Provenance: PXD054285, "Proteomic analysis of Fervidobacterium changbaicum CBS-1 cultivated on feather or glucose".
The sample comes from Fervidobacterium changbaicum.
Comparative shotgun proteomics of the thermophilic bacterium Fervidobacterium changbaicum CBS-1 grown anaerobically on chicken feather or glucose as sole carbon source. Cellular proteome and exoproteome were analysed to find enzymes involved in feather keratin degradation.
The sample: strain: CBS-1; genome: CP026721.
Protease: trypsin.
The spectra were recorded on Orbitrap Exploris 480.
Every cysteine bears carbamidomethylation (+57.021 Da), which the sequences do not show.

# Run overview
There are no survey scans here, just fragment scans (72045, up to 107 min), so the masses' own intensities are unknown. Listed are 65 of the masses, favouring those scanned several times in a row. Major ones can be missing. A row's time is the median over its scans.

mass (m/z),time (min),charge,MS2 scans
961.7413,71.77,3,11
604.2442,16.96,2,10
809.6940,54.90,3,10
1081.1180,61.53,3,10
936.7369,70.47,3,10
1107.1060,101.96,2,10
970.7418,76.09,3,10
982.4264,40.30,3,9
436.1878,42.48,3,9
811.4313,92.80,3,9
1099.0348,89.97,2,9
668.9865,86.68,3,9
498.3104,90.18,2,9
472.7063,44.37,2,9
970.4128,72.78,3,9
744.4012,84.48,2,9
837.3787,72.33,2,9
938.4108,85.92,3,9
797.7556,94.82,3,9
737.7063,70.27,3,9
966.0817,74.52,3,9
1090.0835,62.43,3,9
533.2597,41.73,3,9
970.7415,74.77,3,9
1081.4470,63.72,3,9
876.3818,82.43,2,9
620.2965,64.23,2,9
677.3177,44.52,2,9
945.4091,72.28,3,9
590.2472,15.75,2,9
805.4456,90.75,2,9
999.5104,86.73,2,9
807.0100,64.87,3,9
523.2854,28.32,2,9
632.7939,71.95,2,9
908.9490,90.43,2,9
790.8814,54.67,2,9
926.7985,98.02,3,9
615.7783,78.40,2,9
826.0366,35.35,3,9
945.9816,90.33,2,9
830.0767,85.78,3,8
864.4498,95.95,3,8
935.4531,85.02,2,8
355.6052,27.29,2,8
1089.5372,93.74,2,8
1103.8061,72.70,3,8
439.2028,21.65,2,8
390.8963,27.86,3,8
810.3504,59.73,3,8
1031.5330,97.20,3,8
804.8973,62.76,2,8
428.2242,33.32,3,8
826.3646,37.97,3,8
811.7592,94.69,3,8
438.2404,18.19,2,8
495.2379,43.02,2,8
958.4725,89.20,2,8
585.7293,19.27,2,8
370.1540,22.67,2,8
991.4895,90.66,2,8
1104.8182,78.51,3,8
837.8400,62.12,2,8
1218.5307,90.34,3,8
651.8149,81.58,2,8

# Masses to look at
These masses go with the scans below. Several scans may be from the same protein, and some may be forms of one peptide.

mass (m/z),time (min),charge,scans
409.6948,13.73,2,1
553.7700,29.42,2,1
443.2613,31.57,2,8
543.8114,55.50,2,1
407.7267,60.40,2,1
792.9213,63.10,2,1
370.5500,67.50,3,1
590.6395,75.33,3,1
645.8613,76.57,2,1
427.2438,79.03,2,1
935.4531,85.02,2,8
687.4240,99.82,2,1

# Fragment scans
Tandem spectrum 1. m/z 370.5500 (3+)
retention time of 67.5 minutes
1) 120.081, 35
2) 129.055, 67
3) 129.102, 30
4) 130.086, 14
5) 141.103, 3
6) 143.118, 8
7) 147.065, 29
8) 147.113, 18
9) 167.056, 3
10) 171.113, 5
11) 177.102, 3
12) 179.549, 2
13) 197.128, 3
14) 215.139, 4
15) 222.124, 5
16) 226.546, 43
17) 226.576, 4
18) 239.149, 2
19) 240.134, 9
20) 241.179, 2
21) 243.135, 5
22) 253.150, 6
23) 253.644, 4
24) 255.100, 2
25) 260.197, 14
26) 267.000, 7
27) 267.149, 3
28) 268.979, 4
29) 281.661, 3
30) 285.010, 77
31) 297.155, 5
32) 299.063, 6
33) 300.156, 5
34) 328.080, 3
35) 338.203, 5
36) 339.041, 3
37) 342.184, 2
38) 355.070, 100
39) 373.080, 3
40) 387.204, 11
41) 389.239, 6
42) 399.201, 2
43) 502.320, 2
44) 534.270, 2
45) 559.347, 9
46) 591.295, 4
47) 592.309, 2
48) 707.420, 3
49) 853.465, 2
Proposed peptide: QKFFGIELK
Confidence: 99%
Protein: Hydroxyacid dehydrogenase (CBS1_08770, A0ABX5QUH7)
Ion assignments: 120.081 -> b2-H2O++ | 129.102 -> y1-H2O | 130.086 -> y1-NH3 | 147.113 -> y1 | 239.149 -> b2-H2O | 240.134 -> b2-NH3 | 260.197 -> y2 | 267.149 -> b4-H2O++ | 300.156 -> internal-GIE | 387.204 -> b3-NH3 | 389.239 -> y3 | 502.320 -> y4 | 534.270 -> b4-NH3 | 559.347 -> y5 | 591.295 -> b5-NH3

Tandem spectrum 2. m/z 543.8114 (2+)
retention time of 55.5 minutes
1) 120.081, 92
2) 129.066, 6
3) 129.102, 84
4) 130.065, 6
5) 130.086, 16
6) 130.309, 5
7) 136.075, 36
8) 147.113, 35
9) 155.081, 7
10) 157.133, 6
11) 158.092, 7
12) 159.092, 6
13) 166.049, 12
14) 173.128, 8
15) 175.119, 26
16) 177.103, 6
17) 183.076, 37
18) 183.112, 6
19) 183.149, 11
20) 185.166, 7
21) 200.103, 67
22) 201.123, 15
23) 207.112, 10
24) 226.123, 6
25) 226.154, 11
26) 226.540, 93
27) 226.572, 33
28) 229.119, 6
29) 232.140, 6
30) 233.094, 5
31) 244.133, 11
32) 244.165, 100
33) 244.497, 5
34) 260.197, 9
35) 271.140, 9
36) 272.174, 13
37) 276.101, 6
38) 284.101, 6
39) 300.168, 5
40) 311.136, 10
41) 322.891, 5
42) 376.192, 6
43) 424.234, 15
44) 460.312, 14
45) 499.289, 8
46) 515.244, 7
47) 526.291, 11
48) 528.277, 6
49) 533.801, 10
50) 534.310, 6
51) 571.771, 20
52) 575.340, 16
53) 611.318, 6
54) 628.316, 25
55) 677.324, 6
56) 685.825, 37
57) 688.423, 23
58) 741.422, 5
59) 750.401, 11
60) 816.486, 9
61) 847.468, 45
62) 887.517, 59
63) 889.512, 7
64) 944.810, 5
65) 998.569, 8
Proposed peptide: AQAQIDSLLK
Confidence: 99%
Protein: Response regulator (CBS1_04170, A0ABX5QRE2)
Ion assignments: 129.102 -> y1-H2O | 130.086 -> y1-NH3 | 147.113 -> y1 | 183.076 -> b2-NH3 | 200.103 -> b2 | 260.197 -> y2 | 271.140 -> b3 | 460.312 -> y4 | 499.289 -> y9-H2O++ | 575.340 -> y5 | 688.423 -> y6 | 816.486 -> y7 | 887.517 -> y8

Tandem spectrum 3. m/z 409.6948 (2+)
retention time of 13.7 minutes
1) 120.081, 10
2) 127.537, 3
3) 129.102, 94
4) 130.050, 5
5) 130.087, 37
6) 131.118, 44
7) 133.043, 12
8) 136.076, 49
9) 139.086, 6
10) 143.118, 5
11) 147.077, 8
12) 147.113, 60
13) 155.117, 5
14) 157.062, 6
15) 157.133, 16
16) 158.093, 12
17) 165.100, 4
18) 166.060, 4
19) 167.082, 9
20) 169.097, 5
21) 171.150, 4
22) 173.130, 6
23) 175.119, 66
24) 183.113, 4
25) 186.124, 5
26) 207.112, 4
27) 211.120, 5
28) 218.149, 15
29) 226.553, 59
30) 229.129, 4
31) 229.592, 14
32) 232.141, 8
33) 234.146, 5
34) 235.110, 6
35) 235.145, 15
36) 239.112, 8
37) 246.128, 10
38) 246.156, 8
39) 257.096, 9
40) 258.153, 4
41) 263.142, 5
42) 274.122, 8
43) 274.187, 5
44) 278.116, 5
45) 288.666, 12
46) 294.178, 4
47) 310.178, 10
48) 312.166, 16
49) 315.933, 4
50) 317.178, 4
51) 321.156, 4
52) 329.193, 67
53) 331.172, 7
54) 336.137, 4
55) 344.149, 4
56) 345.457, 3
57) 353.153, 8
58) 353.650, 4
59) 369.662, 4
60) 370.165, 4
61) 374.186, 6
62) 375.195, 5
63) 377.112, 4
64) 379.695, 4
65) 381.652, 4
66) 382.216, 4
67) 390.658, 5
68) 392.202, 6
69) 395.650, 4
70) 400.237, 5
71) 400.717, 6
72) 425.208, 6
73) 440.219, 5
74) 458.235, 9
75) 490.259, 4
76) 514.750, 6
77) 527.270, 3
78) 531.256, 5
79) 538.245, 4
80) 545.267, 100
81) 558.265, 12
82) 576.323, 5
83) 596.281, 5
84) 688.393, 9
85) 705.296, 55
Proposed peptide: LCSEPGR
Confidence: 99%
Protein: Response regulator (CBS1_04170, A0ABX5QRE2)
Ion assignments: 133.043 -> Imm-C(cam) | 158.093 -> y1-NH3 | 175.119 -> y1 | 232.141 -> y2 | 246.128 -> a2 | 274.122 -> b2 | 312.166 -> y3-NH3 | 329.193 -> y3 | 344.149 -> y6-H2O++ | 353.153 -> y6++ | 377.112 -> internal-CSE | 458.235 -> y4 | 545.267 -> y5 | 705.296 -> y6

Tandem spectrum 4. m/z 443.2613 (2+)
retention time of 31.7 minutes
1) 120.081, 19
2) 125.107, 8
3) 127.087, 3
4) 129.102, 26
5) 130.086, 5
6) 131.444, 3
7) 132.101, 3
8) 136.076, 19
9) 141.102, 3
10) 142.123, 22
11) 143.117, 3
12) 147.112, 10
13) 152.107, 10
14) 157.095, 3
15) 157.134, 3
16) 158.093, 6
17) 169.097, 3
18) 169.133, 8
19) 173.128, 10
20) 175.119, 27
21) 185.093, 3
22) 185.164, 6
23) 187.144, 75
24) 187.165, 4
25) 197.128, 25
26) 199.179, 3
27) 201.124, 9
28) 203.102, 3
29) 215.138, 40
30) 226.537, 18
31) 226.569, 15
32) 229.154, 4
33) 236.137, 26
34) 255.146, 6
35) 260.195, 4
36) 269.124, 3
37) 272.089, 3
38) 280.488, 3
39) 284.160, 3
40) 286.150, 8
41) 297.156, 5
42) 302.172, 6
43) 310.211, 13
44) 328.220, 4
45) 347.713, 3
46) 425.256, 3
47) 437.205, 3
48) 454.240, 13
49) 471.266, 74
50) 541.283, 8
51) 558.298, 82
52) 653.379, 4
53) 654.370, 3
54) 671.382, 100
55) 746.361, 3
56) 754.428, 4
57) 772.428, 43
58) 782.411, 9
Proposed peptide: ITLPQTGR
Confidence: 98%
Protein: Uncharacterized protein (CBS1_05995, A0ABX5QSR0)
Ion assignments: 158.093 -> y1-NH3 | 175.119 -> y1 | 187.144 -> a2 | 197.128 -> b2-H2O | 215.138 -> b2 | 310.211 -> b3-H2O | 328.220 -> b3 | 558.298 -> y5 | 671.382 -> y6 | 772.428 -> y7

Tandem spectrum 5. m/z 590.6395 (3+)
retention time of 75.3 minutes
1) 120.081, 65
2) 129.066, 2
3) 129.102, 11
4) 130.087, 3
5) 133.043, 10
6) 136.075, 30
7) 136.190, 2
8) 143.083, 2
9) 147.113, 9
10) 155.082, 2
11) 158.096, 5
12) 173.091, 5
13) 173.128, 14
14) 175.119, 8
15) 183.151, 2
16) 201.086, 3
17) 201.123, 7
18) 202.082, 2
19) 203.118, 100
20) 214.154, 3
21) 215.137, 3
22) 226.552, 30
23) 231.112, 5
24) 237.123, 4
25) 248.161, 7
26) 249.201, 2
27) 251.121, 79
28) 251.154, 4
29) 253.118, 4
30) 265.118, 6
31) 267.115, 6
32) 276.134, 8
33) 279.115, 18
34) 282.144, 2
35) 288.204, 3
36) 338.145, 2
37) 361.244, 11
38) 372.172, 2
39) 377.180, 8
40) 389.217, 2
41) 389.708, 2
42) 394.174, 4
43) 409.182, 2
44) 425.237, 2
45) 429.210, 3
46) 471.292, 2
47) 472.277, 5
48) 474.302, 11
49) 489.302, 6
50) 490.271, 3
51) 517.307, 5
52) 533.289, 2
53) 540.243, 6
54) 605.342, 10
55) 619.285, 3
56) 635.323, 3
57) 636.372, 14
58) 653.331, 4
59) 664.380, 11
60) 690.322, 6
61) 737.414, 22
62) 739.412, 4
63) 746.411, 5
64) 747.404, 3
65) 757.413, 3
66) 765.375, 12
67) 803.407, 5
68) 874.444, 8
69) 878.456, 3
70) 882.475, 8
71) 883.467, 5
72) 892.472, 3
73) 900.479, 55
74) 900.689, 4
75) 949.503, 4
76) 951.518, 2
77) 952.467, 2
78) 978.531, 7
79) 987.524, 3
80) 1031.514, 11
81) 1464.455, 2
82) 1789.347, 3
Proposed peptide: EAVAEHAIALCMSVLR
Confidence: 90%
Protein: Hydroxyacid dehydrogenase (CBS1_08770, A0ABX5QUH7)
Ion assignments: 133.043 -> Imm-C(cam) | 173.091 -> a2 | 175.119 -> y1 | 201.086 -> b2 | 282.144 -> b3-H2O | 288.204 -> y2 | 474.302 -> y4 | 605.342 -> y5 | 619.285 -> b6-H2O | 690.322 -> b7-H2O | 765.375 -> y6 | 803.407 -> b8-H2O | 874.444 -> b9-H2O | 878.456 -> y7 | 949.503 -> y8 | 987.524 -> b10-H2O

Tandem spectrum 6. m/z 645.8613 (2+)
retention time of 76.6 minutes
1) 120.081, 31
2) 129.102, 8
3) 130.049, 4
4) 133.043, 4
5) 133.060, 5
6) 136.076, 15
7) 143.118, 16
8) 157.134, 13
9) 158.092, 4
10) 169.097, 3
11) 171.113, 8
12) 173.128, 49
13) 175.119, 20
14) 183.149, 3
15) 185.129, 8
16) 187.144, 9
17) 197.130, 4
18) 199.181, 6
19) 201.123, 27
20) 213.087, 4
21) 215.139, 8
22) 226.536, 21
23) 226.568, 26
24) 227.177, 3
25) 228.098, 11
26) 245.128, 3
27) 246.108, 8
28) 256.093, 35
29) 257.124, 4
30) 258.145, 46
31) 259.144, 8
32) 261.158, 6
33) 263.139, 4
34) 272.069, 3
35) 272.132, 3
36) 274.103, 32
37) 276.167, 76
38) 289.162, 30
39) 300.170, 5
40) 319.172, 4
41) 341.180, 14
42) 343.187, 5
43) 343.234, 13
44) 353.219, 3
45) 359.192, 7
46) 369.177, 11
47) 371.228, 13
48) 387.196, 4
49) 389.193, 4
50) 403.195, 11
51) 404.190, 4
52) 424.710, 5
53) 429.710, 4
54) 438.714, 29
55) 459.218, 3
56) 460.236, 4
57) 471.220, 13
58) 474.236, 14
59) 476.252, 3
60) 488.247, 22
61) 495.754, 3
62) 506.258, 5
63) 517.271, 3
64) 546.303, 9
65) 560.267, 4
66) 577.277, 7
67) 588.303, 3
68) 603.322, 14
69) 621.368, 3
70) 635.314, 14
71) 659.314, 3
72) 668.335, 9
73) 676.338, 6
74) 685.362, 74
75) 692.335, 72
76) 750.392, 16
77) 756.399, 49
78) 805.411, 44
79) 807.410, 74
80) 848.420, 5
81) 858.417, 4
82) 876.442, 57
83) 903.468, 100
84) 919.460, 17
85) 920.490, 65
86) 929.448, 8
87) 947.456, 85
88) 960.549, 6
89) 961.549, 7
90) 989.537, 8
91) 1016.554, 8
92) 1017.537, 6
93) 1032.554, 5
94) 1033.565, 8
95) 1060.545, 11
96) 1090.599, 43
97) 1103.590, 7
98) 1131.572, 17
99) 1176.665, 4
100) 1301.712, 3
Proposed peptide: TVGIIGFGNIGSR
Confidence: 99%
Protein: Hydroxyacid dehydrogenase (CBS1_08770, A0ABX5QUH7)
Ion assignments: 120.081 -> Imm-F | 158.092 -> y1-NH3 | 173.128 -> a2 | 175.119 -> y1 | 201.123 -> b2 | 258.145 -> b3 | 319.172 -> y3 | 343.234 -> a4 | 353.219 -> b4-H2O | 371.228 -> b4 | 546.303 -> y5 | 603.322 -> y6 | 750.392 -> y7 | 807.410 -> y8 | 903.468 -> y9-NH3 | 920.490 -> y9 | 1016.554 -> y10-NH3 | 1090.599 -> y11
Likely interfering peptide: QREYVEAAIALGFPDTR (3+), giving 276.167 -> y2 | 488.247 -> y4 | 635.314 -> y5 | 676.338 -> b5 | 692.335 -> y6 | 947.456 -> b8 | 989.537 -> y9 | 1060.545 -> b9 | 1131.572 -> b10

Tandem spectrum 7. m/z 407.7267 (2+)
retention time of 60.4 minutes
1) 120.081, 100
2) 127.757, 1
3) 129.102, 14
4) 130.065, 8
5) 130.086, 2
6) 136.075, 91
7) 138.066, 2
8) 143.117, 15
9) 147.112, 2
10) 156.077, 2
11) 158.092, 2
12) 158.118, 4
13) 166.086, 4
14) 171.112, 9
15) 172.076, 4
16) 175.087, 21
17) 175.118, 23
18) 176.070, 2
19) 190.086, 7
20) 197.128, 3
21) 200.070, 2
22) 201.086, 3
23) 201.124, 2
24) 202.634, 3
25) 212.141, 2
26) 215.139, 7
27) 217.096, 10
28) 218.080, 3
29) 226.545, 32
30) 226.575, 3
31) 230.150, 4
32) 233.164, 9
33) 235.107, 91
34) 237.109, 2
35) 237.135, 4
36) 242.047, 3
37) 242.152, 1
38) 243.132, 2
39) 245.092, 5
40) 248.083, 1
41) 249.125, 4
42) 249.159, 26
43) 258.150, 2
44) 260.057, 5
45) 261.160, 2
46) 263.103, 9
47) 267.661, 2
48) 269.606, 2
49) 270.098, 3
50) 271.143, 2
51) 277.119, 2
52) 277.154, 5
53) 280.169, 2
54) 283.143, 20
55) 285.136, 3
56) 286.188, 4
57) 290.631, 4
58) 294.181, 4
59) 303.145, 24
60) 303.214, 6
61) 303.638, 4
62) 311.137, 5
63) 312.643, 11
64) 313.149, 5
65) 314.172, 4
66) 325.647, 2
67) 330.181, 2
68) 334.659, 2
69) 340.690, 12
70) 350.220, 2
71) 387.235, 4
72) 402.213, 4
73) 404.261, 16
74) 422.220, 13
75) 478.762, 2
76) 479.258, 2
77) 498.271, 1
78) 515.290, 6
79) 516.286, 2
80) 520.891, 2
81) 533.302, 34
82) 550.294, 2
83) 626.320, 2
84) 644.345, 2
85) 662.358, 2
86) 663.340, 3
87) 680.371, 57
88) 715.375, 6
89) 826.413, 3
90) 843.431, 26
Proposed peptide: VAEIVHF
Confidence: 90%
Protein: Hydroxyacid dehydrogenase (CBS1_08770, A0ABX5QUH7)
Ion assignments: 120.081 -> Imm-F | 143.117 -> a2 | 166.086 -> y1 | 171.112 -> b2 | 258.150 -> y4++ | 285.136 -> y2-H2O | 303.145 -> y2 | 314.172 -> internal-AEI | 350.220 -> internal-IVH | 402.213 -> y3 | 479.258 -> internal-EIVH | 515.290 -> y4 | 626.320 -> y5-H2O | 644.345 -> y5 | 715.375 -> y6

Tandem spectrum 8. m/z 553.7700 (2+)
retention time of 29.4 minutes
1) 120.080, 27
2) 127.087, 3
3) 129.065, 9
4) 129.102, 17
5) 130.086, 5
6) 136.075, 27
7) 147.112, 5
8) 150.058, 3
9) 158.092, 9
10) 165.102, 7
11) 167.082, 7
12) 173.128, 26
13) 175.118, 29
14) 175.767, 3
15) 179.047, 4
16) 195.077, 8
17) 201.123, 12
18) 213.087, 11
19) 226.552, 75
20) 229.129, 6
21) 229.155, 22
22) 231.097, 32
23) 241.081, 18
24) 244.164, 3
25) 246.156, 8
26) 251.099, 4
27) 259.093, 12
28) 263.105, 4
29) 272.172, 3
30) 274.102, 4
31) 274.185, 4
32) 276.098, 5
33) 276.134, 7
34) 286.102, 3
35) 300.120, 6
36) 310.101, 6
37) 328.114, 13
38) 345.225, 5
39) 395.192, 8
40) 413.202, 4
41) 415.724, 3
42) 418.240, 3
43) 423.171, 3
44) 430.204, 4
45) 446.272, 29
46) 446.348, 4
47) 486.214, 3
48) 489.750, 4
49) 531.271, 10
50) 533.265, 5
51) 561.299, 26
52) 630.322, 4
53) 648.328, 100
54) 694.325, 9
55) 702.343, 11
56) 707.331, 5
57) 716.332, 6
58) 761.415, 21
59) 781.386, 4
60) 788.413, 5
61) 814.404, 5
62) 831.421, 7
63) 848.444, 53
Proposed peptide: EESLSDTVAR
Confidence: 99%
Protein: Response regulator (CBS1_04170, A0ABX5QRE2)
Ion assignments: 158.092 -> y1-NH3 | 173.128 -> internal-SL-CO | 175.118 -> y1 | 201.123 -> internal-SL | 229.129 -> y2-NH3 | 231.097 -> a2 | 241.081 -> b2-H2O | 246.156 -> y2 | 259.093 -> b2 | 328.114 -> b3-H2O | 345.225 -> y3 | 415.724 -> y8-H2O++ | 446.272 -> y4 | 561.299 -> y5 | 630.322 -> y6-H2O | 648.328 -> y6 | 761.415 -> y7 | 831.421 -> y8-NH3 | 848.444 -> y8

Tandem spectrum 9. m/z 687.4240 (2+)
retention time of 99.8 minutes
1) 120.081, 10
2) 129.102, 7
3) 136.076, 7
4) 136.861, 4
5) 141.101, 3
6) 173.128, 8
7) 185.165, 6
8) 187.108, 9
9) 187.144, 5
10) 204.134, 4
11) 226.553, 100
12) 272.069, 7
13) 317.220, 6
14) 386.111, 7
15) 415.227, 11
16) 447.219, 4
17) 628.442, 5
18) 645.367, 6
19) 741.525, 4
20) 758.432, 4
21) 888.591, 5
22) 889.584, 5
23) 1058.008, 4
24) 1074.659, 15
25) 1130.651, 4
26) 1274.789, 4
Proposed peptide: VSIGEFLVVLLGK
Confidence: 99%
Protein: Response regulator (CBS1_04170, A0ABX5QRE2)
Ion assignments: 120.081 -> Imm-F | 129.102 -> y1-H2O | 187.108 -> b2 | 204.134 -> y2 | 317.220 -> y3 | 628.442 -> y6 | 741.525 -> y7 | 888.591 -> y8 | 1074.659 -> y10 | 1274.789 -> y12

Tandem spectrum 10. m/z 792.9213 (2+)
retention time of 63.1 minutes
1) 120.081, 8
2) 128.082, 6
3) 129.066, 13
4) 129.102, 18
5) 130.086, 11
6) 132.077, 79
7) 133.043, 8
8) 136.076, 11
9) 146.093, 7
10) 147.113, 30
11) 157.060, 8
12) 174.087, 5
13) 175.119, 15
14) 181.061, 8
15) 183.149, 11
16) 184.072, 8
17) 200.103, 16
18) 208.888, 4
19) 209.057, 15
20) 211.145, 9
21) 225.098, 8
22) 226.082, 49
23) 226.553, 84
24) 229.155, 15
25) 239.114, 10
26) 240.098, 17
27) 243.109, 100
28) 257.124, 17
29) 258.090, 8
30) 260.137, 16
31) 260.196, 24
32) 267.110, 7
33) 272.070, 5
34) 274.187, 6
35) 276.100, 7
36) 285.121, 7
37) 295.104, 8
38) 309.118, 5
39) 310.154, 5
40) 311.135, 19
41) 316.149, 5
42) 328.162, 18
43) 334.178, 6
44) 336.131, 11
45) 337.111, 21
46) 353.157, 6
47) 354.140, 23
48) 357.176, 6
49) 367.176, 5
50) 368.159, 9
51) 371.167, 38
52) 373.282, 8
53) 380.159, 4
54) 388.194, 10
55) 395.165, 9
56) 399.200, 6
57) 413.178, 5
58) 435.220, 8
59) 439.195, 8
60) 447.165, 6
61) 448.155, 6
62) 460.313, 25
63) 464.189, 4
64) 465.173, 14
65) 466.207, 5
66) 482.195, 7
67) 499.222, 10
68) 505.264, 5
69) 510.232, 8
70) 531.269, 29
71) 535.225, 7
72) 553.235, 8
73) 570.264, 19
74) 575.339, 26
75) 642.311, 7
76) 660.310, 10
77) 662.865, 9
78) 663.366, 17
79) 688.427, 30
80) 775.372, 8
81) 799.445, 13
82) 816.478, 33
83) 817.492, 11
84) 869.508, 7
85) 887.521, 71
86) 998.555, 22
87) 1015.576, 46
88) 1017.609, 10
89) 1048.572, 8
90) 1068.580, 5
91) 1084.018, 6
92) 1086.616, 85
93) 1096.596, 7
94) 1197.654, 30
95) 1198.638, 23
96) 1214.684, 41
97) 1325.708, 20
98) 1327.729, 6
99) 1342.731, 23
Against scan 2, this peptide measures about 498.22 Da heavier. Recurring here: that scan's y1, y2, y4, y5, y6, y7 and y8.
Proposed peptide: NQQQAQAQIDSLLK
Confidence: 99%
Protein: Response regulator (CBS1_04170, A0ABX5QRE2)
Ion assignments: 129.102 -> y1-H2O | 130.086 -> y1-NH3 | 147.113 -> y1 | 200.103 -> internal-QA | 225.098 -> b2-H2O | 226.082 -> b2-NH3 | 243.109 -> b2 | 257.124 -> internal-QQ | 260.196 -> y2 | 316.149 -> internal-IDS | 328.162 -> internal-QQA | 353.157 -> b3-H2O | 354.140 -> b3-NH3 | 357.176 -> internal-QID | 371.167 -> b3 | 373.282 -> y3 | 399.200 -> internal-QAQA | 460.313 -> y4 | 482.195 -> b4-NH3 | 499.222 -> b4 | 553.235 -> b5-NH3 | 570.264 -> b5 | 575.339 -> y5 | 662.865 -> y12-H2O++ | 688.427 -> y6 | 816.478 -> y7 | 869.508 -> y8-H2O | 887.521 -> y8 | 998.555 -> y9-NH3 | 1015.576 -> y9 | 1086.616 -> y10 | 1197.654 -> y11-NH3 | 1214.684 -> y11 | 1325.708 -> y12-NH3 | 1342.731 -> y12

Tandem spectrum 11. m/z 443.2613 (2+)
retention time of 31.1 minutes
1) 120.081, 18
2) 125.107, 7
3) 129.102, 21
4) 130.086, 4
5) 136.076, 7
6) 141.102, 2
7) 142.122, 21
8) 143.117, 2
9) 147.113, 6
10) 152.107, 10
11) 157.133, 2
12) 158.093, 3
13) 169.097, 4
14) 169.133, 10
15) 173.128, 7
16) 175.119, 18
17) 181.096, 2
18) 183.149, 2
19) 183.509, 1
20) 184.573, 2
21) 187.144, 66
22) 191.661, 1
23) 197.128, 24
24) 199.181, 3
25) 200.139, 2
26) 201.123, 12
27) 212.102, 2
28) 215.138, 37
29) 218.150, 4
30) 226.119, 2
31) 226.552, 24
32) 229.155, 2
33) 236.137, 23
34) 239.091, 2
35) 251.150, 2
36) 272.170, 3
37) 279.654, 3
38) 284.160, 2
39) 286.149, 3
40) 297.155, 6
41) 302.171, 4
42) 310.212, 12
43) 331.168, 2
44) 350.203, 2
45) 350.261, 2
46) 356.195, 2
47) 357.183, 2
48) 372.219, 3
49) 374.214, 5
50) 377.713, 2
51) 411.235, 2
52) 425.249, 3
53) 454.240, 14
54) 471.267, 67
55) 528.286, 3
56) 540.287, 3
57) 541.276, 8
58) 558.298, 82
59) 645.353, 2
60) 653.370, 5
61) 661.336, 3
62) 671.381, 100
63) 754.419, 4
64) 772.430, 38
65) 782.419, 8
Same precursor as scan 4. The peaks in common include that scan's b2, y1, y5, y6 and y7.
Proposed peptide: ITLPQTGR
Confidence: 90%
Protein: Uncharacterized protein (CBS1_05995, A0ABX5QSR0)
Ion assignments: 158.093 -> y1-NH3 | 175.119 -> y1 | 187.144 -> a2 | 197.128 -> b2-H2O | 215.138 -> b2 | 226.119 -> internal-PQ | 279.654 -> y5++ | 310.212 -> b3-H2O | 377.713 -> y7-H2O++ | 540.287 -> y5-H2O | 541.276 -> y5-NH3 | 558.298 -> y5 | 653.370 -> y6-H2O | 671.381 -> y6 | 754.419 -> y7-H2O | 772.430 -> y7

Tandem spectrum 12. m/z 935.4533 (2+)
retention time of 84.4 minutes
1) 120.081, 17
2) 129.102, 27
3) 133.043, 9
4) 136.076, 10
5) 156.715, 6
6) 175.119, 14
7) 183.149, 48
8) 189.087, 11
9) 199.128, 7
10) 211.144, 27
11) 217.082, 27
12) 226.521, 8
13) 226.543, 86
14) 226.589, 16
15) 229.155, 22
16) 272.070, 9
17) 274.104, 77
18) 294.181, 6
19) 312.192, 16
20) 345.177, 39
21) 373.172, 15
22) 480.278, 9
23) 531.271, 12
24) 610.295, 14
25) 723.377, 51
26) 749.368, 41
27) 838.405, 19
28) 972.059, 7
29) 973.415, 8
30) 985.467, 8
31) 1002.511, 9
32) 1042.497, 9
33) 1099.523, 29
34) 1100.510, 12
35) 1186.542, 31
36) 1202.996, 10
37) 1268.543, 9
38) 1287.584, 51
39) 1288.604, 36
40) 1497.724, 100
Proposed peptide: no confident match

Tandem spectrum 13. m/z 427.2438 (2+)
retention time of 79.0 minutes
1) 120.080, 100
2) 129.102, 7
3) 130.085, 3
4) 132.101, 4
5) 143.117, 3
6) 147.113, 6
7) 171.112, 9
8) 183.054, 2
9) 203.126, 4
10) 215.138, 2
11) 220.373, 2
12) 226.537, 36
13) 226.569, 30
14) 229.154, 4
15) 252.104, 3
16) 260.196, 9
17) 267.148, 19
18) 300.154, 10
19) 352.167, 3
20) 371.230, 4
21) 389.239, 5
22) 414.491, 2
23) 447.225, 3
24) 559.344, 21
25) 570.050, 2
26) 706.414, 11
Relative to scan 1, the neutral mass is about 256.16 Da lighter. Recurring here: scan 1's y1, y2, y3 and y5.
Proposed peptide: FFGIELK
Confidence: 99%
Protein: Hydroxyacid dehydrogenase (CBS1_08770, A0ABX5QUH7)
Ion assignments: 120.080 -> Imm-F | 129.102 -> y1-H2O | 130.085 -> y1-NH3 | 143.117 -> internal-GI-CO | 147.113 -> y1 | 171.112 -> internal-GI | 260.196 -> y2 | 267.148 -> a2 | 300.154 -> internal-GIE | 352.167 -> b3 | 371.230 -> y3-H2O | 389.239 -> y3 | 447.225 -> internal-FGIE | 559.344 -> y5 | 706.414 -> y6

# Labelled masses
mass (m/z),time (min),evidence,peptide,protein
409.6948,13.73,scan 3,LCSEPGR,Response regulator (A0ABX5QRE2)
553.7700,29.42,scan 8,EESLSDTVAR,Response regulator (A0ABX5QRE2)
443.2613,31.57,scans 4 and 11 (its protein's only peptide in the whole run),ITLPQTGR,Uncharacterized protein (A0ABX5QSR0) (rests on one peptide)
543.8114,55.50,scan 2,AQAQIDSLLK,Response regulator (A0ABX5QRE2)
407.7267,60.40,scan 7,VAEIVHF,Hydroxyacid dehydrogenase (A0ABX5QUH7)
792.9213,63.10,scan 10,NQQQAQAQIDSLLK,Response regulator (A0ABX5QRE2)
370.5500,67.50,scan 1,QKFFGIELK,Hydroxyacid dehydrogenase (A0ABX5QUH7)
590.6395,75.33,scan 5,EAVAEHAIALCMSVLR,Hydroxyacid dehydrogenase (A0ABX5QUH7)
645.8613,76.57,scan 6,TVGIIGFGNIGSR,Hydroxyacid dehydrogenase (A0ABX5QUH7)
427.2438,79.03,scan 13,FFGIELK,Hydroxyacid dehydrogenase (A0ABX5QUH7)
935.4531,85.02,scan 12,unknown,-
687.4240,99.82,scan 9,VSIGEFLVVLLGK,Response regulator (A0ABX5QRE2)

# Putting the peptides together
- Scans 1, 5, 6, 7 and 13: 5 peptides of Hydroxyacid dehydrogenase (CBS1_08770, A0ABX5QUH7). These scans cover residues 108-123, 141-149 and 152-171 of its 339 residues.
- Scans 2, 3, 8, 9 and 10: 5 peptides of Response regulator (CBS1_04170, A0ABX5QRE2). These scans cover residues 365-408 of its 440 residues.